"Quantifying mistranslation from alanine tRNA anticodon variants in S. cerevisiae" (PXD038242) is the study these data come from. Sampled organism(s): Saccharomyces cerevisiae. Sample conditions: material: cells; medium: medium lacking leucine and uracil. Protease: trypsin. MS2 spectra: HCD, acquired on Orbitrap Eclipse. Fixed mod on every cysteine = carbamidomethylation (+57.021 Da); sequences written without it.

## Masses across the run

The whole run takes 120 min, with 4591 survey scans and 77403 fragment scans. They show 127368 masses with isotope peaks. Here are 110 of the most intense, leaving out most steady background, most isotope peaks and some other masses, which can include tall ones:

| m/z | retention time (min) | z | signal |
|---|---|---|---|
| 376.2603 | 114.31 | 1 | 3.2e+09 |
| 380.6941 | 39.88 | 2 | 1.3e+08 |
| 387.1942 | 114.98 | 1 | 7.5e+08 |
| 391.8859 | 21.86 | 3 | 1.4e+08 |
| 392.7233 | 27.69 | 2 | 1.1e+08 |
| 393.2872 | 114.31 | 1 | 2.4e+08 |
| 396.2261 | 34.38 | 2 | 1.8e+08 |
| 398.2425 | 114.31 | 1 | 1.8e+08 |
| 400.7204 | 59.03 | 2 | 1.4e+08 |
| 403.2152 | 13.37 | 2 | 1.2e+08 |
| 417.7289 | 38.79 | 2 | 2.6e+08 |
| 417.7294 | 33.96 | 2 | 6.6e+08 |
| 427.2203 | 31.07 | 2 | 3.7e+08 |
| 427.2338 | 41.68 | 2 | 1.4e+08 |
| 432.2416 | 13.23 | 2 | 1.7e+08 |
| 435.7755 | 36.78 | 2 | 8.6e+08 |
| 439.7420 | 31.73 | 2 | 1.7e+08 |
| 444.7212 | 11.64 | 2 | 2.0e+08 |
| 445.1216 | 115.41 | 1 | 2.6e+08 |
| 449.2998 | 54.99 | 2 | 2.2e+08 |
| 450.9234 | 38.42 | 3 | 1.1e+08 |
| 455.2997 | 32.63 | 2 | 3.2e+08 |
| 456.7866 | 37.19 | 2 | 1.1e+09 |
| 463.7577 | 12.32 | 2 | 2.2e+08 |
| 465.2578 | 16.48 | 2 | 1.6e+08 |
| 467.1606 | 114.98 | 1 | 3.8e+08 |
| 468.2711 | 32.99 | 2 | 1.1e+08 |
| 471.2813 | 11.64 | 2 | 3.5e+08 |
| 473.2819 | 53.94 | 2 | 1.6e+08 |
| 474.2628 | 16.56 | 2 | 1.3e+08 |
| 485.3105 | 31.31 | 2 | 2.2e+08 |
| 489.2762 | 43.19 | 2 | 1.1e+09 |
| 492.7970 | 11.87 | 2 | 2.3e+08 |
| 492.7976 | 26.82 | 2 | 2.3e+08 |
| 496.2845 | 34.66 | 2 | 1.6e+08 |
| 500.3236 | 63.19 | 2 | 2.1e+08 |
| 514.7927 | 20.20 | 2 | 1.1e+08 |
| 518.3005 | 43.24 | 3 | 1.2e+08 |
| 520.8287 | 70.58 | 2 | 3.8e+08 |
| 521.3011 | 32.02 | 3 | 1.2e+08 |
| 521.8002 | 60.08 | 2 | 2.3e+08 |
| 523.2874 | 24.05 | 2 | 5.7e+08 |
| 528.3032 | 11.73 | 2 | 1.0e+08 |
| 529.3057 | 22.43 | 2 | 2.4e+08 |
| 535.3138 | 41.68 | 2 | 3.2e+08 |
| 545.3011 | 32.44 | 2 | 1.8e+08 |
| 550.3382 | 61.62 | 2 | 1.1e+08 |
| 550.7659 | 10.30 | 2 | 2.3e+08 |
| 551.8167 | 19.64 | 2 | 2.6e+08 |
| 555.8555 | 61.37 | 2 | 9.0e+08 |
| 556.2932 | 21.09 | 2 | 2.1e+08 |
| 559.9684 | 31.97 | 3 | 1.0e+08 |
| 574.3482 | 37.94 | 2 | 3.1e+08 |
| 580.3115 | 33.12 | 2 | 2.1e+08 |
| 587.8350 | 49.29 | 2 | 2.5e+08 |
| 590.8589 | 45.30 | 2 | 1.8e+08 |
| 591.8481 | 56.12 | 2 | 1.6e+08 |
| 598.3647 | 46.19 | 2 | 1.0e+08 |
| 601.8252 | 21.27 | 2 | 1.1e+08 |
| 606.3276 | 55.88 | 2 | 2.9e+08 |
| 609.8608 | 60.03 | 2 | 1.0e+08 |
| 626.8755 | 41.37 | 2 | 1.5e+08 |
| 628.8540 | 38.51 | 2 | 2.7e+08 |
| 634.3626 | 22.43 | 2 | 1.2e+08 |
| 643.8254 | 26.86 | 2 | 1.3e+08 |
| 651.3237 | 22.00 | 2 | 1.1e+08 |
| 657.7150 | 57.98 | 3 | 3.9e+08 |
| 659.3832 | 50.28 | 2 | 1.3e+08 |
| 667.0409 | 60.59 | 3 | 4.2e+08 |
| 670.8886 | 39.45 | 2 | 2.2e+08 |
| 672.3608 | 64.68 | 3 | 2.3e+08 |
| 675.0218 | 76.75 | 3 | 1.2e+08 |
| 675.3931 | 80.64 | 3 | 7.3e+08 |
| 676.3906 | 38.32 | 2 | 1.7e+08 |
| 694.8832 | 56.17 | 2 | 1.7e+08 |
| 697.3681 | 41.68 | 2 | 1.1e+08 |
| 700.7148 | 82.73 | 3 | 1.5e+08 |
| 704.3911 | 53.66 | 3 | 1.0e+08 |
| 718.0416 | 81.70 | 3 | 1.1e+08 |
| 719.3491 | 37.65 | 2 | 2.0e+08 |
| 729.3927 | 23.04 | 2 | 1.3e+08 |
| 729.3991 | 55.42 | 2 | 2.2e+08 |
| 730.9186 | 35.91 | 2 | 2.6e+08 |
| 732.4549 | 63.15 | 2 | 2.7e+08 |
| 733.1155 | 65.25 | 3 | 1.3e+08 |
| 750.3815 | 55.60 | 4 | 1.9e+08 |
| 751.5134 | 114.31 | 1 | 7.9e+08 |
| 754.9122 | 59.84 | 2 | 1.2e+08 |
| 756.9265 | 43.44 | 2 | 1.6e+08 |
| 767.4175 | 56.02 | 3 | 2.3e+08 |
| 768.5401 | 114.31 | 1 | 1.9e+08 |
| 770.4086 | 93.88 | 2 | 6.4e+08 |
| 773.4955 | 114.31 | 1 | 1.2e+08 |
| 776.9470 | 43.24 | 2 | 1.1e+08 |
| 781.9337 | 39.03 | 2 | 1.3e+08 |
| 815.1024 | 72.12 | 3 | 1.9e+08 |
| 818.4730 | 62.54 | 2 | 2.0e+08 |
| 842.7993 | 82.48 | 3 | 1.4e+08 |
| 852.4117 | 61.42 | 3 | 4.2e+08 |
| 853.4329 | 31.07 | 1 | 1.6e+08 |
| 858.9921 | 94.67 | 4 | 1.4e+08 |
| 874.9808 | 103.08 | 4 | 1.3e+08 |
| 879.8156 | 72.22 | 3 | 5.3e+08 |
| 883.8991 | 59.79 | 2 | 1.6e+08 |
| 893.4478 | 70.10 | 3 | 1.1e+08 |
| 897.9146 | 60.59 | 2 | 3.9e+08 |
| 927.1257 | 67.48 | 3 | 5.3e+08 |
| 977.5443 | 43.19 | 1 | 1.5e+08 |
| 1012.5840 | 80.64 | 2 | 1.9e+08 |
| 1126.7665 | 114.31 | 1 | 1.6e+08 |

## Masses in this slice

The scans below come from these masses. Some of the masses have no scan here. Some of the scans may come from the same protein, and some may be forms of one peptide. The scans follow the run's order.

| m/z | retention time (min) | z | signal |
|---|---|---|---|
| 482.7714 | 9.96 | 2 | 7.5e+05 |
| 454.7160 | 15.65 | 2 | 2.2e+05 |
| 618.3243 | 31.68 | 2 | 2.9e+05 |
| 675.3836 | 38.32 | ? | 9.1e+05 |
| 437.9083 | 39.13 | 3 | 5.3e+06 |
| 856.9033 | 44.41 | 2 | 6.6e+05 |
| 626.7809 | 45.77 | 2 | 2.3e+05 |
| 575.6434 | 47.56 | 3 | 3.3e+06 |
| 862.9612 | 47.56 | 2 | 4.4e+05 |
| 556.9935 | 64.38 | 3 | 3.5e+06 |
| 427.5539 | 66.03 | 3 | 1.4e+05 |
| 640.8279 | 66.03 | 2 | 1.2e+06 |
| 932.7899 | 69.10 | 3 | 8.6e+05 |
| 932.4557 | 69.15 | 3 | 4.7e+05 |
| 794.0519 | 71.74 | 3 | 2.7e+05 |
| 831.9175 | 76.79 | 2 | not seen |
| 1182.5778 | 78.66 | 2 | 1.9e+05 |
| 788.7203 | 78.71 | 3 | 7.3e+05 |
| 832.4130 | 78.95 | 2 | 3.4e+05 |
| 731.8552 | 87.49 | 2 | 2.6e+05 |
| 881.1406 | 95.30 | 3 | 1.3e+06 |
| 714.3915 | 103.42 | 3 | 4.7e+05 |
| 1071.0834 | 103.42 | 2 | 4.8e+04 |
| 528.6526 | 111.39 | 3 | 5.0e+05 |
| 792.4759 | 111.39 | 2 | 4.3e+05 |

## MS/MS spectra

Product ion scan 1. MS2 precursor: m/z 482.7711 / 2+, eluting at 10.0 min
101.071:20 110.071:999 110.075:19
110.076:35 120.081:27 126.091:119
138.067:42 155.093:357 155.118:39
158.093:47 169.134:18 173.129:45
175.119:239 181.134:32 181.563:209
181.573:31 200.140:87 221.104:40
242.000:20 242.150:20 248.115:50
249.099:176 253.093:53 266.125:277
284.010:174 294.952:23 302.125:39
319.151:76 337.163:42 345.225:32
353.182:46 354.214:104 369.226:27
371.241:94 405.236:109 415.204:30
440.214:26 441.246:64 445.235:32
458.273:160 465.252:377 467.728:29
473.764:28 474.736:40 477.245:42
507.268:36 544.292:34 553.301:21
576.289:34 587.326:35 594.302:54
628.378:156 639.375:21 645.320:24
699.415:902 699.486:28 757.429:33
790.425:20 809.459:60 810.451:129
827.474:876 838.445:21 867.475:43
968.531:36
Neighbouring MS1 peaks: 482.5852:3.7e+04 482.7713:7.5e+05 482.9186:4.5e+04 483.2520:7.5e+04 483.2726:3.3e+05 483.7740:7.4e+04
Fragment annotation:
- y1, 175.119
- y3, 371.241
- y4, 458.273
- y5, 628.378
- y6, 699.415
- y7, 827.474
- b2, 266.125
- b3, 337.163
- b4, 507.268
- b5, 594.302
- b7, 790.425
- y1-NH3, 158.093
- y3-NH3, 354.214
- y4-NH3, 441.246
- y7-H2O, 809.459
- y7-NH3, 810.451
- y7-H2O²⁺, 405.236
- b2-H2O, 248.115
- b2-NH3, 249.099
- b3-H2O, 319.151
- b5-H2O, 576.289
- parent-H2O²⁺, 473.764
- internal AK[+42.0106], 242.150
- imm Q, 101.071
- imm H, 110.071
- imm K(ac)-NH3, 126.091
Candidate peptides:
1. HQAK[+42.0106]SPVR (confidence 99%)
From: Vacuolar membrane protease (PFF1, P38244) (or a close relative)

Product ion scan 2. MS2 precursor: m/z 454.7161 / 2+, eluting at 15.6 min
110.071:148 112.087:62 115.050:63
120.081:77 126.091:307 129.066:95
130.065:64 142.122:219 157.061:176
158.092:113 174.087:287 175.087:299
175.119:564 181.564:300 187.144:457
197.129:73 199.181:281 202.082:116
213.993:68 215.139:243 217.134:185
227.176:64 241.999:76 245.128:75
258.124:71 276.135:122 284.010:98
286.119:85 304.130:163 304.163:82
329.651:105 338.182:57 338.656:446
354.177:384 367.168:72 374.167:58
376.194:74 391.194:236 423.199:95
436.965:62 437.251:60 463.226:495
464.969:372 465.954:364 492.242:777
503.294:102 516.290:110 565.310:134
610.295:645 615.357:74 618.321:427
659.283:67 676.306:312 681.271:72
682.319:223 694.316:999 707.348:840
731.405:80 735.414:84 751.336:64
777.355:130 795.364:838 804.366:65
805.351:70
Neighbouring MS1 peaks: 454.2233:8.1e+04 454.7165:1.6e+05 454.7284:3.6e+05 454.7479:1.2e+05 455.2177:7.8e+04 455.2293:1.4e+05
Fragment annotation:
- y1, 175.119
- y3, 376.194
- y4, 463.226
- y5, 610.295
- y6, 707.348
- y6²⁺, 354.177
- b2, 202.082
- y1-NH3, 158.092
- y2-NH3, 245.128
- y7-NH3, 777.355
- a2, 174.087
- imm R-NH3, 112.087
- imm F, 120.081
Candidate peptides:
1. NSPFSNSR (confidence 99%)
From: D-3-phosphoglycerate dehydrogenase 1 (SER3, P40054) (or a close relative)

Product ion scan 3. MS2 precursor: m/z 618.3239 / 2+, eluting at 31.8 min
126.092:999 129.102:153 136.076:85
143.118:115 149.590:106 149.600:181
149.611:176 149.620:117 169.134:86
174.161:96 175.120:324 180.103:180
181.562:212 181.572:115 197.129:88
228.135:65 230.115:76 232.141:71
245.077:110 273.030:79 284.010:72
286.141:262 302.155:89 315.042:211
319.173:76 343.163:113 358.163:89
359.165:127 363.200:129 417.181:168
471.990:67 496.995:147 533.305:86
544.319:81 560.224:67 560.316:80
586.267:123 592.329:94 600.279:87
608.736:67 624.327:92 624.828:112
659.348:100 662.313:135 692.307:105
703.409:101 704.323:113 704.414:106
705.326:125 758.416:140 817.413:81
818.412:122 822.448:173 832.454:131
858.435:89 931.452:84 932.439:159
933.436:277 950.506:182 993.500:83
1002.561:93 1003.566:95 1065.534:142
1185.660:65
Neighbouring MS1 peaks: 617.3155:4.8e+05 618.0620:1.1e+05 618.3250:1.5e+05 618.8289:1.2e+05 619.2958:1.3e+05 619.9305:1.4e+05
Fragment annotation:
- y1, 175.120
- y5, 560.316
- y7, 822.448
- y9, 950.506
- y10, 1065.534
- b2, 286.141
- b3, 343.163
- a1, 143.118
- imm K(ac)-NH3, 126.092
- imm Y, 136.076
Candidate peptides:
1. K[+42.0106]DGAYVINASR (confidence 99%)
From: D-3-phosphoglycerate dehydrogenase 1 (SER3, P40054) (or a close relative)

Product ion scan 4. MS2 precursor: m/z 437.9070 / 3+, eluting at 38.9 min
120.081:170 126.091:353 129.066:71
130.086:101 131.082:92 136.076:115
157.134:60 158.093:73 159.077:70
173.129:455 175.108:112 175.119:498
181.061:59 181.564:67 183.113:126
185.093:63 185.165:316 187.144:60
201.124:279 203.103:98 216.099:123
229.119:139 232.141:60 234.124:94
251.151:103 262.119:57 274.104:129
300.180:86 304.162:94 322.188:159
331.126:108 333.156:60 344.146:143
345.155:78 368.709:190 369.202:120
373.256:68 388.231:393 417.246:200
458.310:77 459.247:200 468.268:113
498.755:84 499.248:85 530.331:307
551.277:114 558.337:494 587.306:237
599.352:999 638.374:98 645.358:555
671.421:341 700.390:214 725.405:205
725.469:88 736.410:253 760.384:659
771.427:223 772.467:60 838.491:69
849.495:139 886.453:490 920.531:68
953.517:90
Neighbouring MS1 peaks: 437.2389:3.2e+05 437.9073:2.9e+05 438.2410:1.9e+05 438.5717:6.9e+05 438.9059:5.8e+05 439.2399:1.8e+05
Fragment annotation:
- y1, 175.119
- y3, 369.202
- y4, 468.268
- y5, 638.374
- y6, 725.405
- y7, 838.491
- y8, 953.517
- b2, 201.124
- b6, 587.306
- y1-NH3, 158.093
- b2-H2O, 183.113
- a2, 173.129
- imm K(ac)-NH3, 126.091
Candidate peptides:
1. SLSADLSK[+42.0106]VGHR (confidence 99%)
From: Uncharacterized protein YMR209C (YMR209C, Q03648)

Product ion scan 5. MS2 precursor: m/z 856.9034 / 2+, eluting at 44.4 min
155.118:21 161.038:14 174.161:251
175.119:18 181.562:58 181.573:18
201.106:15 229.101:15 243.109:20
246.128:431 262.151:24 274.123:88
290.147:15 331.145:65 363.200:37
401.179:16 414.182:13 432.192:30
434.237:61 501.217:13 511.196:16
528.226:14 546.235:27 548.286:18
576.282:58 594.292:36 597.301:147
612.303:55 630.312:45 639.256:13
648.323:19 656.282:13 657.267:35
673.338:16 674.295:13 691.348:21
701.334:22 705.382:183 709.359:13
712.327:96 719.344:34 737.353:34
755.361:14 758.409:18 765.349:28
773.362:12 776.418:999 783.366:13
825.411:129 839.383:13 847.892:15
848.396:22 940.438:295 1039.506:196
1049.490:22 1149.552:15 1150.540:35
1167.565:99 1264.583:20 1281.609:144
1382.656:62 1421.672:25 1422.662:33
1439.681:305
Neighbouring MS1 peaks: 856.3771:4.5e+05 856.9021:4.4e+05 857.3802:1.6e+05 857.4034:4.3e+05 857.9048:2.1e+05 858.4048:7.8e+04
Fragment annotation:
- y1, 175.119
- y2, 262.151
- y3, 363.200
- y4, 434.237
- y5, 597.301
- y6, 712.327
- y7, 825.411
- y8, 940.438
- y9, 1039.506
- y10, 1167.565
- y11, 1281.609
- y12, 1382.656
- y13, 1439.681
- b2, 274.123
- b3, 331.145
- b4, 432.192
- b5, 546.235
- b6, 674.295
- b7, 773.362
- y10-H2O, 1149.552
- y10-NH3, 1150.540
- y11-NH3, 1264.583
- y13-H2O, 1421.672
- y13-NH3, 1422.662
- b4-H2O, 414.182
- b5-H2O, 528.226
- b6-H2O, 656.282
- b6-NH3, 657.267
- a2, 246.128
- parent-H2O²⁺, 847.892
- parent-NH3²⁺, 848.396
- internal NQ, 243.109
- internal GTNQ, 401.179
Candidate peptides:
1. CIGTNQVDLDYATSR (confidence 99%)
From: D-3-phosphoglycerate dehydrogenase 1 (SER3, P40054)

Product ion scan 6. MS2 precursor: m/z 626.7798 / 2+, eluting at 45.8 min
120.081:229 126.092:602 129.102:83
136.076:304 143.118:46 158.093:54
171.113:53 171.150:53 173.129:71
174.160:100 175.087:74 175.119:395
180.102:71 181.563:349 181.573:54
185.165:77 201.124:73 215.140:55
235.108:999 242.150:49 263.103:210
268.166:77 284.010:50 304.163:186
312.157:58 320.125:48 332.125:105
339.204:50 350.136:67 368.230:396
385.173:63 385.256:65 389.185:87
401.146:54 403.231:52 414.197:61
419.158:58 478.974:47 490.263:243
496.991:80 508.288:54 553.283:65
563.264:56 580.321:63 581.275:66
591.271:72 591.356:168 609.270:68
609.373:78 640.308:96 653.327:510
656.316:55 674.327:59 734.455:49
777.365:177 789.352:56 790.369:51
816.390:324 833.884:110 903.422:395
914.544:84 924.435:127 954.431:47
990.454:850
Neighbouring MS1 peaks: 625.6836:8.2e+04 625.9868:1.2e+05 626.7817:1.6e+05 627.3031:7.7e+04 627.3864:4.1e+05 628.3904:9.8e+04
Fragment annotation:
- y1, 175.119
- y2, 304.163
- y3, 403.231
- y4, 490.263
- y5, 653.327
- y6, 816.390
- y7, 903.422
- y8, 990.454
- b2, 263.103
- b3, 350.136
- y1-NH3, 158.093
- b3-H2O, 332.125
- b4-H2O, 419.158
- a2, 235.108
- imm F, 120.081
- imm Y, 136.076
Candidate peptides:
1. DFSSYYSVER (confidence 99%)
From: Uncharacterized protein YMR209C (YMR209C, Q03648)

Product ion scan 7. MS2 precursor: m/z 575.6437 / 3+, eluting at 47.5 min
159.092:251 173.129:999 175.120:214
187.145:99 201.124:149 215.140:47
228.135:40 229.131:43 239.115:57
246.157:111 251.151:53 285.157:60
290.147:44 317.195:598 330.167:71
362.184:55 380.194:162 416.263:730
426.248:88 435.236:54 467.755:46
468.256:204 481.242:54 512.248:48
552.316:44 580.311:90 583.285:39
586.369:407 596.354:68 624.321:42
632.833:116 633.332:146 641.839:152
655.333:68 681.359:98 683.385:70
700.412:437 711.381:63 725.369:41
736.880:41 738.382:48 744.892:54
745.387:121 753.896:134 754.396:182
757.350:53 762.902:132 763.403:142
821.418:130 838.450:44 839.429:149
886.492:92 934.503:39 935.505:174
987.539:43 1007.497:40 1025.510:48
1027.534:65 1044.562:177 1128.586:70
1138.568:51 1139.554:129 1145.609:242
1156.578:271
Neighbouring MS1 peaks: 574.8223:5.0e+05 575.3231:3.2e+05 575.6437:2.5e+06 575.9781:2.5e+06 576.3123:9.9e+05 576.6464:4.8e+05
Fragment annotation:
- y1, 175.120
- y2, 246.157
- y3, 317.195
- y4, 416.263
- y5, 586.369
- y6, 700.412
- y7, 886.492
- y8, 987.539
- y9, 1044.562
- y10, 1145.609
- y11²⁺, 641.839
- y13²⁺, 762.902
- b2, 201.124
- b3, 330.167
- b5, 580.311
- b6, 681.359
- b7, 738.382
- b8, 839.429
- b9, 1025.510
- b10, 1139.554
- b11²⁺, 655.333
- y2-NH3, 229.131
- y6-NH3, 683.385
- y7-NH3²⁺, 435.236
- y9-NH3, 1027.534
- y10-NH3, 1128.586
- y11-H2O²⁺, 632.833
- y11-NH3²⁺, 633.332
- y13-H2O²⁺, 753.896
- y13-NH3²⁺, 754.396
- b8-H2O, 821.418
- b9-H2O, 1007.497
- a2, 173.129
- a5, 552.316
- internal HT, 239.115
- internal LH, 251.151
- internal NK[+42.0106], 285.157
- internal ELH-H2O, 362.184
- internal ELH, 380.194
- internal ELHT, 481.242
- imm W, 159.092
- y13²⁺+i, 763.403
Candidate peptides:
1. SIELHTGTWNK[+42.0106]VAAR (confidence 99%)
From: D-3-phosphoglycerate dehydrogenase 1 (SER3, P40054) (or a close relative)

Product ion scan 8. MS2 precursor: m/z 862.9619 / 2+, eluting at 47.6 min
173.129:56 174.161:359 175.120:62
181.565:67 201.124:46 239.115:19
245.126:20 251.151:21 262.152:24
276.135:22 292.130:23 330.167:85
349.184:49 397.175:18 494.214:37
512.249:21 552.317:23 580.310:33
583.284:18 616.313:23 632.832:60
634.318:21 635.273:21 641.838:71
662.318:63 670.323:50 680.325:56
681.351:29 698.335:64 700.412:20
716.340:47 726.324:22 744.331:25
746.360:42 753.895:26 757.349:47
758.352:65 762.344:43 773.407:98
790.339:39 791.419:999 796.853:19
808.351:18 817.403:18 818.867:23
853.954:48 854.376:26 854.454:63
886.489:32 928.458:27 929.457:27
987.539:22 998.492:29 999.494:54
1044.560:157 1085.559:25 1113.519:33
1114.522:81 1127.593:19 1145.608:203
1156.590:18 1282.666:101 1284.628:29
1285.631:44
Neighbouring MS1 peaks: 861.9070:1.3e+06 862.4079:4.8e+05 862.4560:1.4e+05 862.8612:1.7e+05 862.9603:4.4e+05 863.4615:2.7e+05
The same neutral mass as scan 7, at another charge and at about the same time. The peaks in common include that scan's b5, y1, y6, y7, y8, y9, y10 and y11²⁺.
Fragment annotation:
- y1, 175.120
- y6, 700.412
- y7, 886.489
- y8, 987.539
- y9, 1044.560
- y10, 1145.608
- y11, 1282.666
- y11²⁺, 641.838
- b2, 201.124
- b3, 330.167
- b5, 580.310
- y10-H2O, 1127.593
- y11-H2O²⁺, 632.832
- y13-H2O²⁺, 753.895
- a2, 173.129
- a5, 552.317
- parent-H2O²⁺, 853.954
- parent-NH3²⁺, 854.454
Candidate peptides:
1. SIELHTGTWNK[+42.0106]VAAR (confidence 99%)
From: D-3-phosphoglycerate dehydrogenase 1 (SER3, P40054) (or a close relative)

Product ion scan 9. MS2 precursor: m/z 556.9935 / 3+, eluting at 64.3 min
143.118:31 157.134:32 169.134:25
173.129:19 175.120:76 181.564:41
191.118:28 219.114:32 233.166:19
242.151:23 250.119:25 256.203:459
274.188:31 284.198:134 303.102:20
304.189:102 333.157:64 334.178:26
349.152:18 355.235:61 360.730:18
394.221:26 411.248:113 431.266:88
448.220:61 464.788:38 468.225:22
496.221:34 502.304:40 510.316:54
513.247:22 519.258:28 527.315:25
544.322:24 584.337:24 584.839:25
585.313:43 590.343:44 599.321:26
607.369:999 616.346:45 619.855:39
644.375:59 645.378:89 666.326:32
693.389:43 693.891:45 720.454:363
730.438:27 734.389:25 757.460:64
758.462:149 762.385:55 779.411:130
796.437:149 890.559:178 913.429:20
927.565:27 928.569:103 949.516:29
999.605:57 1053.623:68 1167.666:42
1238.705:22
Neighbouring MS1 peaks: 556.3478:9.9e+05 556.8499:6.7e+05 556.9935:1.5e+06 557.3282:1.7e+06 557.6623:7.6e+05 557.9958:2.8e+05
Fragment annotation:
- y1, 175.120
- y2, 274.188
- y3, 411.248
- y4, 510.316
- y5, 607.369
- y5²⁺, 304.189
- y6, 720.454
- y6²⁺, 360.730
- y7, 890.559
- y8, 1053.623
- y8²⁺, 527.315
- y9, 1167.666
- y9²⁺, 584.337
- y10, 1238.705
- y10²⁺, 619.855
- y11²⁺, 693.389
- b2, 284.198
- b3, 431.266
- b4, 502.304
- b5, 616.346
- b6, 779.411
- b7, 949.516
- y3-NH3, 394.221
- y5-NH3, 590.343
- b5-NH3, 599.321
- b6-NH3, 762.385
- a1, 143.118
- a2, 256.203
- internal FA-CO, 191.118
- internal FA, 219.114
- internal FAN, 333.157
- internal YK[+42.0106], 334.178
- internal ANY, 349.152
- internal NYK[+42.0106], 448.220
- internal FANY, 496.221
- internal ANYK[+42.0106], 519.258
- y9²⁺+i, 584.839
- y11²⁺+i, 693.891
Candidate peptides:
1. K[+42.0106]LFANYK[+42.0106]LPVHVR (confidence 80%)
2. [+42.0106]-KLFANYK[+42.0106]LPVHVR (confidence 5%)
From: NADPH--cytochrome P450 reductase (NCP1, P16603)

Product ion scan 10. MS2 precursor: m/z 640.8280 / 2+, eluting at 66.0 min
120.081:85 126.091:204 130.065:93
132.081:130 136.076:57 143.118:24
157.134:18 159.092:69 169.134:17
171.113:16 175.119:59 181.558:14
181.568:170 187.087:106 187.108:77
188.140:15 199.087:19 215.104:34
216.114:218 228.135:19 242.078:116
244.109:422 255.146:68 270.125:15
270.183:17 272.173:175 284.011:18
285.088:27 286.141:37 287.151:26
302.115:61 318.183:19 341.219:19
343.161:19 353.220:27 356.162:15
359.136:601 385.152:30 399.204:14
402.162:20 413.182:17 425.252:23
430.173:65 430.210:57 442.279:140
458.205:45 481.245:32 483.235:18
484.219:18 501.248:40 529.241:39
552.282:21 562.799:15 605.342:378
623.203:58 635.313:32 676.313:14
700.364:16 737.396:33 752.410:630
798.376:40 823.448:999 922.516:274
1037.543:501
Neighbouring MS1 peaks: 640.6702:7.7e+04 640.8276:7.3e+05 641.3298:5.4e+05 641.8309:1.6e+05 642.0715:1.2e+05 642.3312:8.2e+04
Fragment annotation:
- y1, 175.119
- y2, 272.173
- y3, 442.279
- y4, 605.342
- y5, 752.410
- y6, 823.448
- y7, 922.516
- y8, 1037.543
- b2, 244.109
- b3, 359.136
- b4, 458.205
- b5, 529.241
- b6, 676.313
- y2-NH3, 255.146
- y3-NH3, 425.252
- a2, 216.114
- a4, 430.210
- a5, 501.248
- internal VA, 171.113
- internal DV-CO, 187.108
- internal DV, 215.104
- internal DVA, 286.141
- internal WD, 302.115
- internal VAF, 318.183
- internal FYK[+42.0106], 481.245
- internal AFYK[+42.0106], 552.282
- imm F, 120.081
- imm K(ac)-NH3, 126.091
- imm Y, 136.076
- imm K(ac), 143.118
- imm W, 159.092
Candidate peptides:
1. GWDVAFYK[+42.0106]PR (confidence 99%)
From: Vacuolar membrane protease (PFF1, P38244) (or a close relative)

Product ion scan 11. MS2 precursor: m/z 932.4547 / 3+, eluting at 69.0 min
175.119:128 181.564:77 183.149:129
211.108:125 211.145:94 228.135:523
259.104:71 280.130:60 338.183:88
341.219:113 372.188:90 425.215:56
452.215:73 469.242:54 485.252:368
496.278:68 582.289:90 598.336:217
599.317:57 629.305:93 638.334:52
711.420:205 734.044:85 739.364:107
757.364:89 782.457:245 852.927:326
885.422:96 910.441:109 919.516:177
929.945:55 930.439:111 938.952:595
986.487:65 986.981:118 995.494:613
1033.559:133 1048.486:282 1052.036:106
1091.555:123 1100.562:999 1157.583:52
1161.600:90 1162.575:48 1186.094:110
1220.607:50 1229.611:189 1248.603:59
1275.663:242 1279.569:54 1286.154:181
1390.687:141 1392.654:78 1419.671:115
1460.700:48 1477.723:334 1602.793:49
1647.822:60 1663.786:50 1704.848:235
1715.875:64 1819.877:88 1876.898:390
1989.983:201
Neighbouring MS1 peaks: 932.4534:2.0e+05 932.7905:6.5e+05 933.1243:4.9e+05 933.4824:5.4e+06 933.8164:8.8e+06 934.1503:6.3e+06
Fragment annotation:
- y1, 175.119
- y3, 425.215
- y5, 629.305
- y6, 757.364
- y7, 885.422
- y8, 1048.486
- y10, 1248.603
- y12, 1419.671
- y14, 1663.786
- b10, 1229.611
Candidate peptides:
1. IYQQSVK[+42.0106]ENPFGNSIYQQGFYSR (confidence 75%)
2. [+42.0106]-IYQQSVKENPFGNSIYQQGFYSR (confidence 15%)
From: Vacuolar membrane protease (PFF1, P38244) (or a close relative)

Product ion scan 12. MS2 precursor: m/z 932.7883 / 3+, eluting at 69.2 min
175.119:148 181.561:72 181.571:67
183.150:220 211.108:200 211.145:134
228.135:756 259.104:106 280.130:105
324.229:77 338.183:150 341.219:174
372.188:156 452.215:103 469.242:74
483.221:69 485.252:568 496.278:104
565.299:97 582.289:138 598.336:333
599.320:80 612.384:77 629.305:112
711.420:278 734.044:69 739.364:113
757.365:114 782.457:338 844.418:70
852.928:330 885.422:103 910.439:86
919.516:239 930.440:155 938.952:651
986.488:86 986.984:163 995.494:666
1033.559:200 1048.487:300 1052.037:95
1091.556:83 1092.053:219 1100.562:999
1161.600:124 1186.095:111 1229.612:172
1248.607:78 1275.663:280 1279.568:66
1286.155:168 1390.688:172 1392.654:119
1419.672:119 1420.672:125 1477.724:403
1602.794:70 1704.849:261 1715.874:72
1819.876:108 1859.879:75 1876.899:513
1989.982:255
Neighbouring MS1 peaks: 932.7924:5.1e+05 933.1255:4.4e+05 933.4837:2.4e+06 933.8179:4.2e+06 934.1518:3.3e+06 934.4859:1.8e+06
Fragment annotation:
- y1, 175.119
- y5, 629.305
- y6, 757.365
- y7, 885.422
- y8, 1048.487
- y10, 1248.607
- y12, 1419.672
- b10, 1229.612
- y12+i, 1420.672
Candidate peptides:
1. IYQQSVK[+42.0106]ENPFGNSIYQQGFYSR selected as M+1 (confidence 65%)
2. IYQQSVK[+42.0106]EN[+0.9840]PFGNSIYQQGFYSR (confidence 5%)
3. IYQQSVK[+42.0106]ENPFGN[+0.9840]SIYQQGFYSR (confidence 5%)
From: Vacuolar membrane protease (PFF1, P38244) (or a close relative), if the peptide is right

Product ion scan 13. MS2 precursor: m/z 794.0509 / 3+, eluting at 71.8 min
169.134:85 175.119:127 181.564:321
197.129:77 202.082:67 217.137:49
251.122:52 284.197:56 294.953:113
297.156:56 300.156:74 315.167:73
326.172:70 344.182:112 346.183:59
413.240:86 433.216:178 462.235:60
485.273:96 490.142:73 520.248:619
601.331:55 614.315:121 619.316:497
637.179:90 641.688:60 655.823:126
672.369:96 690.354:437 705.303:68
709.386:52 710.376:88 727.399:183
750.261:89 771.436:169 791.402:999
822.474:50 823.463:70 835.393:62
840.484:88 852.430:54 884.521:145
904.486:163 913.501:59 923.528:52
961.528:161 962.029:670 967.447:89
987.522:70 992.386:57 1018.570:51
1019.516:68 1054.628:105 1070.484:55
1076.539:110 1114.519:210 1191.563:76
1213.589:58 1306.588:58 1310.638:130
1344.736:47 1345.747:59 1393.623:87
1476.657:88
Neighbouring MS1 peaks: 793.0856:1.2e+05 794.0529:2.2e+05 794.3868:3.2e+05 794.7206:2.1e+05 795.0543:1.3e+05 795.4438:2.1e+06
Fragment annotation:
- y1, 175.119
- y3, 346.183
- y4, 433.216
- y5, 520.248
- y6, 619.316
- y7, 690.354
- y8, 791.402
- y9, 904.486
- y10, 1019.516
- y11, 1076.539
- y12, 1191.563
- y13, 1306.588
- y14, 1393.623
- b2, 202.082
- b3, 315.167
- b4, 485.273
- b5, 614.315
- b6, 727.399
- b7, 840.484
- b8, 987.522
- b13, 1476.657
- b3-H2O, 297.156
- b6-H2O, 709.386
- b6-NH3, 710.376
- b7-H2O, 822.474
- b7-NH3, 823.463
- internal IK[+42.0106], 284.197
- internal K[+42.0106]E, 300.156
- internal IK[+42.0106]E, 413.240
Candidate peptides:
1. NSIK[+42.0106]ELLM[+15.9949]SDDGDITAVSSGNR (confidence 99%)
From: NADPH--cytochrome P450 reductase (NCP1, P16603)

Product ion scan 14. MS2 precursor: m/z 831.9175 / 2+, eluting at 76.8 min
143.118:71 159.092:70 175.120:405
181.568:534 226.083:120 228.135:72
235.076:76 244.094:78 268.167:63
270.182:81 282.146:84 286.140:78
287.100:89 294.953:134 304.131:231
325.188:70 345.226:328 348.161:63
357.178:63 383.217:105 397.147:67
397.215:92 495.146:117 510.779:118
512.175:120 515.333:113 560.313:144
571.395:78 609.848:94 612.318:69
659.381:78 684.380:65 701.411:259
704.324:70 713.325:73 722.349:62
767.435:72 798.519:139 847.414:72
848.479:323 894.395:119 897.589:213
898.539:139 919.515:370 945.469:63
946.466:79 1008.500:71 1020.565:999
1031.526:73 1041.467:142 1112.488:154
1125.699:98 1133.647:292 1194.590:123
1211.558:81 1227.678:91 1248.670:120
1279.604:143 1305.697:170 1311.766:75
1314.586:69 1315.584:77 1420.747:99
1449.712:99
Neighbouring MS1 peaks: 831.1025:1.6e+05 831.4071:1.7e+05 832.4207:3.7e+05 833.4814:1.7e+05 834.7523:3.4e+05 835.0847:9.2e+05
Fragment annotation:
- y1, 175.120
- y3, 345.226
- y4, 515.333
- y5, 701.411
- y6, 848.479
- y7, 919.515
- y8, 1020.565
- y9, 1133.647
- y10, 1248.670
- y11, 1305.697
- b2, 244.094
- y5-NH3, 684.380
- b2-H2O, 226.083
- b4-H2O, 397.147
- b5-H2O, 512.175
- internal K[+42.0106]G, 228.135
- internal GDI, 286.140
- internal NGD, 287.100
- imm K(ac), 143.118
- imm W, 159.092
Candidate peptides:
1. ENNGDITAFWK[+42.0106]GLR (confidence 99%)
From: Peroxisomal adenine nucleotide transporter 1 (ANT1, Q06497)

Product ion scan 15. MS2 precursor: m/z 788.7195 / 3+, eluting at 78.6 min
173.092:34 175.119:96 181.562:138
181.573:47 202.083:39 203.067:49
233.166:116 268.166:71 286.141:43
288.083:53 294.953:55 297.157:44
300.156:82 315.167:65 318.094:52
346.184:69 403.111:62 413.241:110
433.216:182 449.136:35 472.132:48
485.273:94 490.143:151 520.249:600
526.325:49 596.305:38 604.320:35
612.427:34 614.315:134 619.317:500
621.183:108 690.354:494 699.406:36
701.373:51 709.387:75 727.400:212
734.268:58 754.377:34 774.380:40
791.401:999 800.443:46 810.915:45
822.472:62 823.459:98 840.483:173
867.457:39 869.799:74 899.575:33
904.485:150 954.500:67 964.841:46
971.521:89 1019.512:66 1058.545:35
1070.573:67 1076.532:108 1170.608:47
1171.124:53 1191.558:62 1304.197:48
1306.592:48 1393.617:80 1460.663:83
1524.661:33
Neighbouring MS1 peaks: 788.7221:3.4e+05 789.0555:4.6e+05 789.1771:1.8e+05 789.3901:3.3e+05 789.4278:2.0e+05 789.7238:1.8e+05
Compared with scan 13, this peptide measures about 15.99 Da lighter. The peaks in common include scan 13's y7, y8, y9, y10, y11, y12, y13 and y14. Moved by the same mass: that scan's b8 to 971.521, b13 to 1460.663.
Fragment annotation:
- y1, 175.119
- y3, 346.184
- y4, 433.216
- y5, 520.249
- y6, 619.317
- y7, 690.354
- y8, 791.401
- y9, 904.485
- y10, 1019.512
- y11, 1076.532
- y12, 1191.558
- y13, 1306.592
- y14, 1393.617
- y15, 1524.661
- b2, 202.083
- b3, 315.167
- b4, 485.273
- b5, 614.315
- b6, 727.400
- b7, 840.483
- b8, 971.521
- b13, 1460.663
- y8-NH3, 774.380
- b3-H2O, 297.157
- b5-H2O, 596.305
- b6-H2O, 709.387
- b7-H2O, 822.472
- b7-NH3, 823.459
- b8-NH3, 954.500
- a6, 699.406
- internal TA, 173.092
- internal SD, 203.067
- internal GDI, 286.141
- internal DDG, 288.083
- internal K[+42.0106]E, 300.156
- internal SDD, 318.094
- internal DDGD, 403.111
- internal IK[+42.0106]E, 413.241
- internal MSDD, 449.136
- internal IK[+42.0106]EL, 526.325
Candidate peptides:
1. NSIK[+42.0106]ELLMSDDGDITAVSSGNR (confidence 99%)
From: NADPH--cytochrome P450 reductase (NCP1, P16603)

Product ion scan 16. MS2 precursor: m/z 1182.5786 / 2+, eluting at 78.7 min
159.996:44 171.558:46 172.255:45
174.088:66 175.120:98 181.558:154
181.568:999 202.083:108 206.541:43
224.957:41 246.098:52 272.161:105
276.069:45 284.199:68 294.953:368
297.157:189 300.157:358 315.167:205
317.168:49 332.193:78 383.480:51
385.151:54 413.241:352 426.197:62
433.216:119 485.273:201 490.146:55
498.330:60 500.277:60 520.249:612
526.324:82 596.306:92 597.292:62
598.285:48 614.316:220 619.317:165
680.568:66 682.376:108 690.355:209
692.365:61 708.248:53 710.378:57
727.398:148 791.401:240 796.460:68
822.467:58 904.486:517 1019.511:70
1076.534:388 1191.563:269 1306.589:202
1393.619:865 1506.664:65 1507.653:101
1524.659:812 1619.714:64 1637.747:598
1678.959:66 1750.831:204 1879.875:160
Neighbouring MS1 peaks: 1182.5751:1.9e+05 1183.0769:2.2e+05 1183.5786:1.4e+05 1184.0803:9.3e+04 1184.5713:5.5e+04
The same neutral mass as scan 15, at another charge and at about the same time. Recurring here: that scan's y8, y9, y10, y11, y12, y13, y14 and y15.
Fragment annotation:
- y1, 175.120
- y4, 433.216
- y5, 520.249
- y6, 619.317
- y7, 690.355
- y8, 791.401
- y9, 904.486
- y10, 1019.511
- y11, 1076.534
- y12, 1191.563
- y13, 1306.589
- y14, 1393.619
- y15, 1524.659
- y16, 1637.747
- y17, 1750.831
- y18, 1879.875
- b2, 202.083
- b3, 315.167
- b4, 485.273
- b5, 614.316
- b6, 727.398
- y15-H2O, 1506.664
- b3-H2O, 297.157
- b5-H2O, 596.306
- b5-NH3, 597.292
- b6-NH3, 710.378
- b7-H2O, 822.467
- a2, 174.088
- internal TAV, 272.161
- internal IK[+42.0106], 284.199
- internal K[+42.0106]E, 300.157
- internal IK[+42.0106]E, 413.241
- internal IK[+42.0106]EL, 526.324
Candidate peptides:
1. NSIK[+42.0106]ELLMSDDGDITAVSSGNR (confidence 99%)
From: NADPH--cytochrome P450 reductase (NCP1, P16603)

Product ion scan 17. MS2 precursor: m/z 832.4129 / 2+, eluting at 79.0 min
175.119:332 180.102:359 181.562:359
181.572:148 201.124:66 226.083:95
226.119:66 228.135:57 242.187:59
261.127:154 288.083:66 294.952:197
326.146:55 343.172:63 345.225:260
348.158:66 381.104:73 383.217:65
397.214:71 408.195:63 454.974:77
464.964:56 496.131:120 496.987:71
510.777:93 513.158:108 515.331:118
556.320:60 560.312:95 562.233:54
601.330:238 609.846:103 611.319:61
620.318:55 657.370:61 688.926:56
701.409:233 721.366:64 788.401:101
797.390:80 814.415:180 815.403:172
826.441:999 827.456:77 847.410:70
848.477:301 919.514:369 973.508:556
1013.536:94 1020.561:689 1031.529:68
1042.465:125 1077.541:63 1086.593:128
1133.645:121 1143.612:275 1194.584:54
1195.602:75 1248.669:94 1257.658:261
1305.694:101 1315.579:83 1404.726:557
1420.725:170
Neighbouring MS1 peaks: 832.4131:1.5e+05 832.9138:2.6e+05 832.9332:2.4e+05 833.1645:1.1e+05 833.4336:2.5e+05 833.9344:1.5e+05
Relative to scan 14, this peptide measures about 0.99 Da heavier. Recurring here: scan 14's y4, y5, y6, y7, y8, y9, y10 and y11.
Fragment annotation:
- y1, 175.119
- y3, 345.225
- y4, 515.331
- y5, 701.409
- y6, 848.477
- y7, 919.514
- y8, 1020.561
- y9, 1133.645
- y10, 1248.669
- y11, 1305.694
- y12, 1420.725
- b2-H2O, 226.083
- b5-H2O, 513.158
- internal N[+0.9840]GD, 288.083
Candidate peptides:
1. ENN[+0.9840]GDITAFWK[+42.0106]GLR (confidence 90%)
From: Peroxisomal adenine nucleotide transporter 1 (ANT1, Q06497)

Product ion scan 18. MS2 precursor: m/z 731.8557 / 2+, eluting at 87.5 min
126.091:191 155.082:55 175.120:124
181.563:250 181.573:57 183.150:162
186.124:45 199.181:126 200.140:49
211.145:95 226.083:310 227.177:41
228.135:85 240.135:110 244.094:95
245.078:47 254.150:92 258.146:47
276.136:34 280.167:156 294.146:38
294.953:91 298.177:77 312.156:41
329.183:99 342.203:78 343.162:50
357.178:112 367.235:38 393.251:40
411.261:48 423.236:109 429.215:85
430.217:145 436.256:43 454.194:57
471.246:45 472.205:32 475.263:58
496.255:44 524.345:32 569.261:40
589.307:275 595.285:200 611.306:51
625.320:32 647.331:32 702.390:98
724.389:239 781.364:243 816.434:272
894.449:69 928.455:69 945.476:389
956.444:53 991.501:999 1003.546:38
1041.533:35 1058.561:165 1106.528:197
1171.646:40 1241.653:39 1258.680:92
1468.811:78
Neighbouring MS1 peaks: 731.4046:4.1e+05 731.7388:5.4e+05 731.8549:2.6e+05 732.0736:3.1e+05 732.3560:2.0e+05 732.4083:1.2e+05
Fragment annotation:
- y1, 175.120
- y3, 423.236
- y5, 595.285
- y6, 781.364
- y7, 894.449
- y8, 991.501
- y8²⁺, 496.255
- y9, 1106.528
- b2, 244.094
- b3, 357.178
- b4, 472.205
- b5, 569.261
- b2-H2O, 226.083
- b4-H2O, 454.194
- a3, 329.183
- internal NLD, 343.162
Candidate peptides:
1. [+42.0106]-SNLDPLWGDFTR (confidence 85%)
From: Uncharacterized protein YMR209C (YMR209C, Q03648)

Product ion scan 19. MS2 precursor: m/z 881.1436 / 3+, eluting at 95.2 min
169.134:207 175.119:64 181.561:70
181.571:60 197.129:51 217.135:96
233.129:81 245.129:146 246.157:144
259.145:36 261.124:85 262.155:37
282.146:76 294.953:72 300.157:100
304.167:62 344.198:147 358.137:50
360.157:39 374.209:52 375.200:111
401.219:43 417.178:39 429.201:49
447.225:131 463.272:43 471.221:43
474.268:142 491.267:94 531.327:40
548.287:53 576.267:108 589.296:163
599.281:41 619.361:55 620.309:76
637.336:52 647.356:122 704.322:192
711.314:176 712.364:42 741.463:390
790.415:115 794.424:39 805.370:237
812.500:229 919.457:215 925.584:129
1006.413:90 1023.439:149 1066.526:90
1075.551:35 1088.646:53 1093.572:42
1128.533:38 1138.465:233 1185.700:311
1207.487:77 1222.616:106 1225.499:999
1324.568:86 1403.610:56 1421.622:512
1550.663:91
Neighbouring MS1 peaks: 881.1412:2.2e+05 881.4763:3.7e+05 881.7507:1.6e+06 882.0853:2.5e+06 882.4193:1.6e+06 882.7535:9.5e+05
Fragment annotation:
- y1, 175.119
- y4, 531.327
- y6, 741.463
- y7, 812.500
- y8, 925.584
- y9, 1088.646
- y10, 1185.700
- b4, 358.137
- b5, 471.221
- b6, 599.281
- b7, 712.364
- b11, 1128.533
- internal PFD, 360.157
- internal PYI, 374.209
- internal GPFD, 417.178
Candidate peptides:
1. NADGIQLGPFDLSQPYIAPIVK[+42.0106]SR (confidence 99%)
From: NADPH--cytochrome P450 reductase (NCP1, P16603)

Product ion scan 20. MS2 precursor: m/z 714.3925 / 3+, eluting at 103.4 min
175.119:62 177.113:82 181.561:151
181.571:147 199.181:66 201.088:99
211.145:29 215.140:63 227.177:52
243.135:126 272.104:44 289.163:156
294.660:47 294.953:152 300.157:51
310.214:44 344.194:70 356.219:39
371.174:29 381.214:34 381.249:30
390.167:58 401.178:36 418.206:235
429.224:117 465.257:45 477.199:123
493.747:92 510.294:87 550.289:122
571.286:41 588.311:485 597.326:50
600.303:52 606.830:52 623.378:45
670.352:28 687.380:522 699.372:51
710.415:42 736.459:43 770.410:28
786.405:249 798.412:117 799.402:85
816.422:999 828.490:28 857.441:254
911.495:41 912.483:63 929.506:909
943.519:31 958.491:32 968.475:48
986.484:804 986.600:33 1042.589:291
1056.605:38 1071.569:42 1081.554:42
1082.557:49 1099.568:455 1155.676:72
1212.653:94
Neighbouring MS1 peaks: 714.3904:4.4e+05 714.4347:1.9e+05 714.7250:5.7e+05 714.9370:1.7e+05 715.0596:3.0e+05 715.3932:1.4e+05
Fragment annotation:
- y1, 175.119
- y2, 289.163
- y3, 418.206
- y4, 588.311
- y4²⁺, 294.660
- y5, 687.380
- y5²⁺, 344.194
- y6, 816.422
- y7, 929.506
- y7²⁺, 465.257
- y8, 1042.589
- y9, 1155.676
- b4, 477.199
- b7, 786.405
- b8, 857.441
- b9, 986.484
- b10, 1099.568
- b11, 1212.653
- y3-NH3, 401.178
- y4-NH3, 571.286
- y5-NH3, 670.352
- y6-H2O, 798.412
- y6-NH3, 799.402
- y7-H2O, 911.495
- y7-NH3, 912.483
- b9-H2O, 968.475
- b10-H2O, 1081.554
- a9, 958.491
- a10, 1071.569
- internal LL-CO, 199.181
- internal AE, 201.088
- internal PI, 211.145
- internal EL-CO, 215.140
- internal LL, 227.177
- internal EL, 243.135
- internal K[+42.0106]E, 300.157
- internal PIV, 310.214
- internal ELL, 356.219
- internal PIVA, 381.249
- internal PYE, 390.167
- internal PIVAE, 510.294
- internal PYEPI, 600.303
- internal PIVAEL, 623.378
- internal PYEPIV, 699.372
- b10-H2O+i, 1082.557
Candidate peptides:
1. SPYEPIVAELLLEVK[+42.0106]ENR (confidence 99%)
From: Vacuolar membrane protease (PFF1, P38244) (or a close relative)

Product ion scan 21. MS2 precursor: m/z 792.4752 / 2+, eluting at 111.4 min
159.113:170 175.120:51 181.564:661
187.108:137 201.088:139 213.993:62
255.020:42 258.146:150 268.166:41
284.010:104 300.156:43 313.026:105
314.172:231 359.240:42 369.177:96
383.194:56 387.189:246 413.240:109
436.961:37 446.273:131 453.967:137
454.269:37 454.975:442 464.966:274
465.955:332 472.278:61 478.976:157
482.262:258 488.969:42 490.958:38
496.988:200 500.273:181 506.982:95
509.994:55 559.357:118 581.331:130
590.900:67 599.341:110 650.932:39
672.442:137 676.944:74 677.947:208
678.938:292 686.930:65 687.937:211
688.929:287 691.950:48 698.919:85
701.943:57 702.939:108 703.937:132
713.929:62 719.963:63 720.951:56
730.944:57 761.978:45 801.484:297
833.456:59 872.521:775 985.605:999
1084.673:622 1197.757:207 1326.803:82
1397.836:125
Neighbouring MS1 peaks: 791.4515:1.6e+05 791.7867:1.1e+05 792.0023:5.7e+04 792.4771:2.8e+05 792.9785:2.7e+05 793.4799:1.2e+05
Fragment annotation:
- y1, 175.120
- y3, 359.240
- y4, 446.273
- y5, 559.357
- y6, 672.442
- y7, 801.484
- y8, 872.521
- y9, 985.605
- y10, 1084.673
- y11, 1197.757
- y12, 1326.803
- y13, 1397.836
- b2, 187.108
- b3, 258.146
- b4, 387.189
- b5, 500.273
- b6, 599.341
- b4-H2O, 369.177
- b5-H2O, 482.262
- b6-H2O, 581.331
- a2, 159.113
- a5, 472.278
- internal AE, 201.088
- internal VAE, 300.156
- internal AEL, 314.172
- internal VAEL, 413.240
Candidate peptides:
1. SVAELVIAEIISLAR (confidence 99%)
From: D-3-phosphoglycerate dehydrogenase 1 (SER3, P40054)

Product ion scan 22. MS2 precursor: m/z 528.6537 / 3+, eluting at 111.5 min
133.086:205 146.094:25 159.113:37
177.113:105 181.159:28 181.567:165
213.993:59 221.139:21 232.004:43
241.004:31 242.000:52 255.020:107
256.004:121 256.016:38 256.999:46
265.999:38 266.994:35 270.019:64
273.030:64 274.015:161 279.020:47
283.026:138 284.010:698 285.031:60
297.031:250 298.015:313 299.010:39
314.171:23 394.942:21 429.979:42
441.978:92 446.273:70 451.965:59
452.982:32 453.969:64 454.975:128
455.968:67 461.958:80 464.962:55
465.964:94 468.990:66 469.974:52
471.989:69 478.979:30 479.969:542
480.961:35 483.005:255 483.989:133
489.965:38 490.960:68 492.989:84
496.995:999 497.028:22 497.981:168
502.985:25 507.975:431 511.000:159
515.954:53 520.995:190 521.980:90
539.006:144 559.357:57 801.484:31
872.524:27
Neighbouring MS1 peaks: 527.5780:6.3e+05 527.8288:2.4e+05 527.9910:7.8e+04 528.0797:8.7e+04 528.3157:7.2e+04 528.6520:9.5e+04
Same neutral mass as scan 21, at another charge and at about the same time. Recurring here: scan 21's y4, y5, y7 and y8.
Fragment annotation:
- y4, 446.273
- y5, 559.357
- y7, 801.484
- y8, 872.524
- a2, 159.113
Candidate peptides:
1. SVAELVIAEIISLAR (confidence 90%)
From: D-3-phosphoglycerate dehydrogenase 1 (SER3, P40054)

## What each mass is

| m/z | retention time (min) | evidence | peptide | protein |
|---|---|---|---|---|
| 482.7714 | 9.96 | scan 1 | HQAK[+42.0106]SPVR | PFF1 (or a close relative) |
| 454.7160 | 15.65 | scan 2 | NSPFSNSR | SER3 (or a close relative) |
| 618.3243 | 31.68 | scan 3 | K[+42.0106]DGAYVINASR | SER3 (or a close relative) |
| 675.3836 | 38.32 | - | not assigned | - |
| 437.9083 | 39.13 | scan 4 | SLSADLSK[+42.0106]VGHR | YMR209C |
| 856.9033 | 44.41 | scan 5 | CIGTNQVDLDYATSR | SER3 |
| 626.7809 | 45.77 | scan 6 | DFSSYYSVER | YMR209C |
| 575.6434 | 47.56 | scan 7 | SIELHTGTWNK[+42.0106]VAAR | SER3 (or a close relative) |
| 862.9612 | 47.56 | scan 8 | SIELHTGTWNK[+42.0106]VAAR | SER3 (or a close relative) |
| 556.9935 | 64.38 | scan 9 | K[+42.0106]LFANYK[+42.0106]LPVHVR (site uncertain) | NCP1 |
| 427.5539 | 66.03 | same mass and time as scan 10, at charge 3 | GWDVAFYK[+42.0106]PR | PFF1 (or a close relative) |
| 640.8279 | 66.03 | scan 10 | GWDVAFYK[+42.0106]PR | PFF1 (or a close relative) |
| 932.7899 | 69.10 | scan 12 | IYQQSVK[+42.0106]ENPFGNSIYQQGFYSR selected as M+1 (uncertain) | PFF1 (or a close relative), if the peptide is right |
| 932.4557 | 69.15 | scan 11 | IYQQSVK[+42.0106]ENPFGNSIYQQGFYSR (site uncertain) | PFF1 (or a close relative) |
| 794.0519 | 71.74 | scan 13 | NSIK[+42.0106]ELLM[+15.9949]SDDGDITAVSSGNR | NCP1 |
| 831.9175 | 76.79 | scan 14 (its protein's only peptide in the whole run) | ENNGDITAFWK[+42.0106]GLR | ANT1 (rests on one peptide) |
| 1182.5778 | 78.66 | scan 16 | NSIK[+42.0106]ELLMSDDGDITAVSSGNR | NCP1 |
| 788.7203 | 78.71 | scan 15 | NSIK[+42.0106]ELLMSDDGDITAVSSGNR | NCP1 |
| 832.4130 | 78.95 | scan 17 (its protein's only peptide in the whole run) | ENN[+0.9840]GDITAFWK[+42.0106]GLR | ANT1 (rests on one peptide) |
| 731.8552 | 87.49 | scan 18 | [+42.0106]-SNLDPLWGDFTR | YMR209C |
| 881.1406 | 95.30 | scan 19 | NADGIQLGPFDLSQPYIAPIVK[+42.0106]SR | NCP1 |
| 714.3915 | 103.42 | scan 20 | SPYEPIVAELLLEVK[+42.0106]ENR | PFF1 (or a close relative) |
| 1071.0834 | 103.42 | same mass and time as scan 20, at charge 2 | SPYEPIVAELLLEVK[+42.0106]ENR | PFF1 (or a close relative) |
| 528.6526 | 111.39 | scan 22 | SVAELVIAEIISLAR | SER3 |
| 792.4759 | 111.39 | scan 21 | SVAELVIAEIISLAR | SER3 |

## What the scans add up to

- Scans 1, 10, 11 and 20: 4 peptides of Vacuolar membrane protease (PFF1, P38244). These scans cover residues 247-269, 287-296, 816-833 and 843-850 of its 976 residues. Each could also come from a close relative. Scan 12 may belong here too.
- Scans 2, 3, 5, 7, 8, 21 and 22: 5 peptides of D-3-phosphoglycerate dehydrogenase 1 (SER3, P40054). These scans cover residues 130-144, 150-172, 178-192 and 277-287 of its 469 residues. 3 of the peptides could also come from a close relative.
- Scans 4, 6 and 18: 3 peptides of Uncharacterized protein YMR209C (YMR209C, Q03648). These scans cover residues 216-225 and 319-342 of its 457 residues.
- Scans 9, 13, 15, 16 and 19: 3 peptides of NADPH--cytochrome P450 reductase (NCP1, P16603). These scans cover residues 27-48, 254-277 and 510-522 of its 691 residues.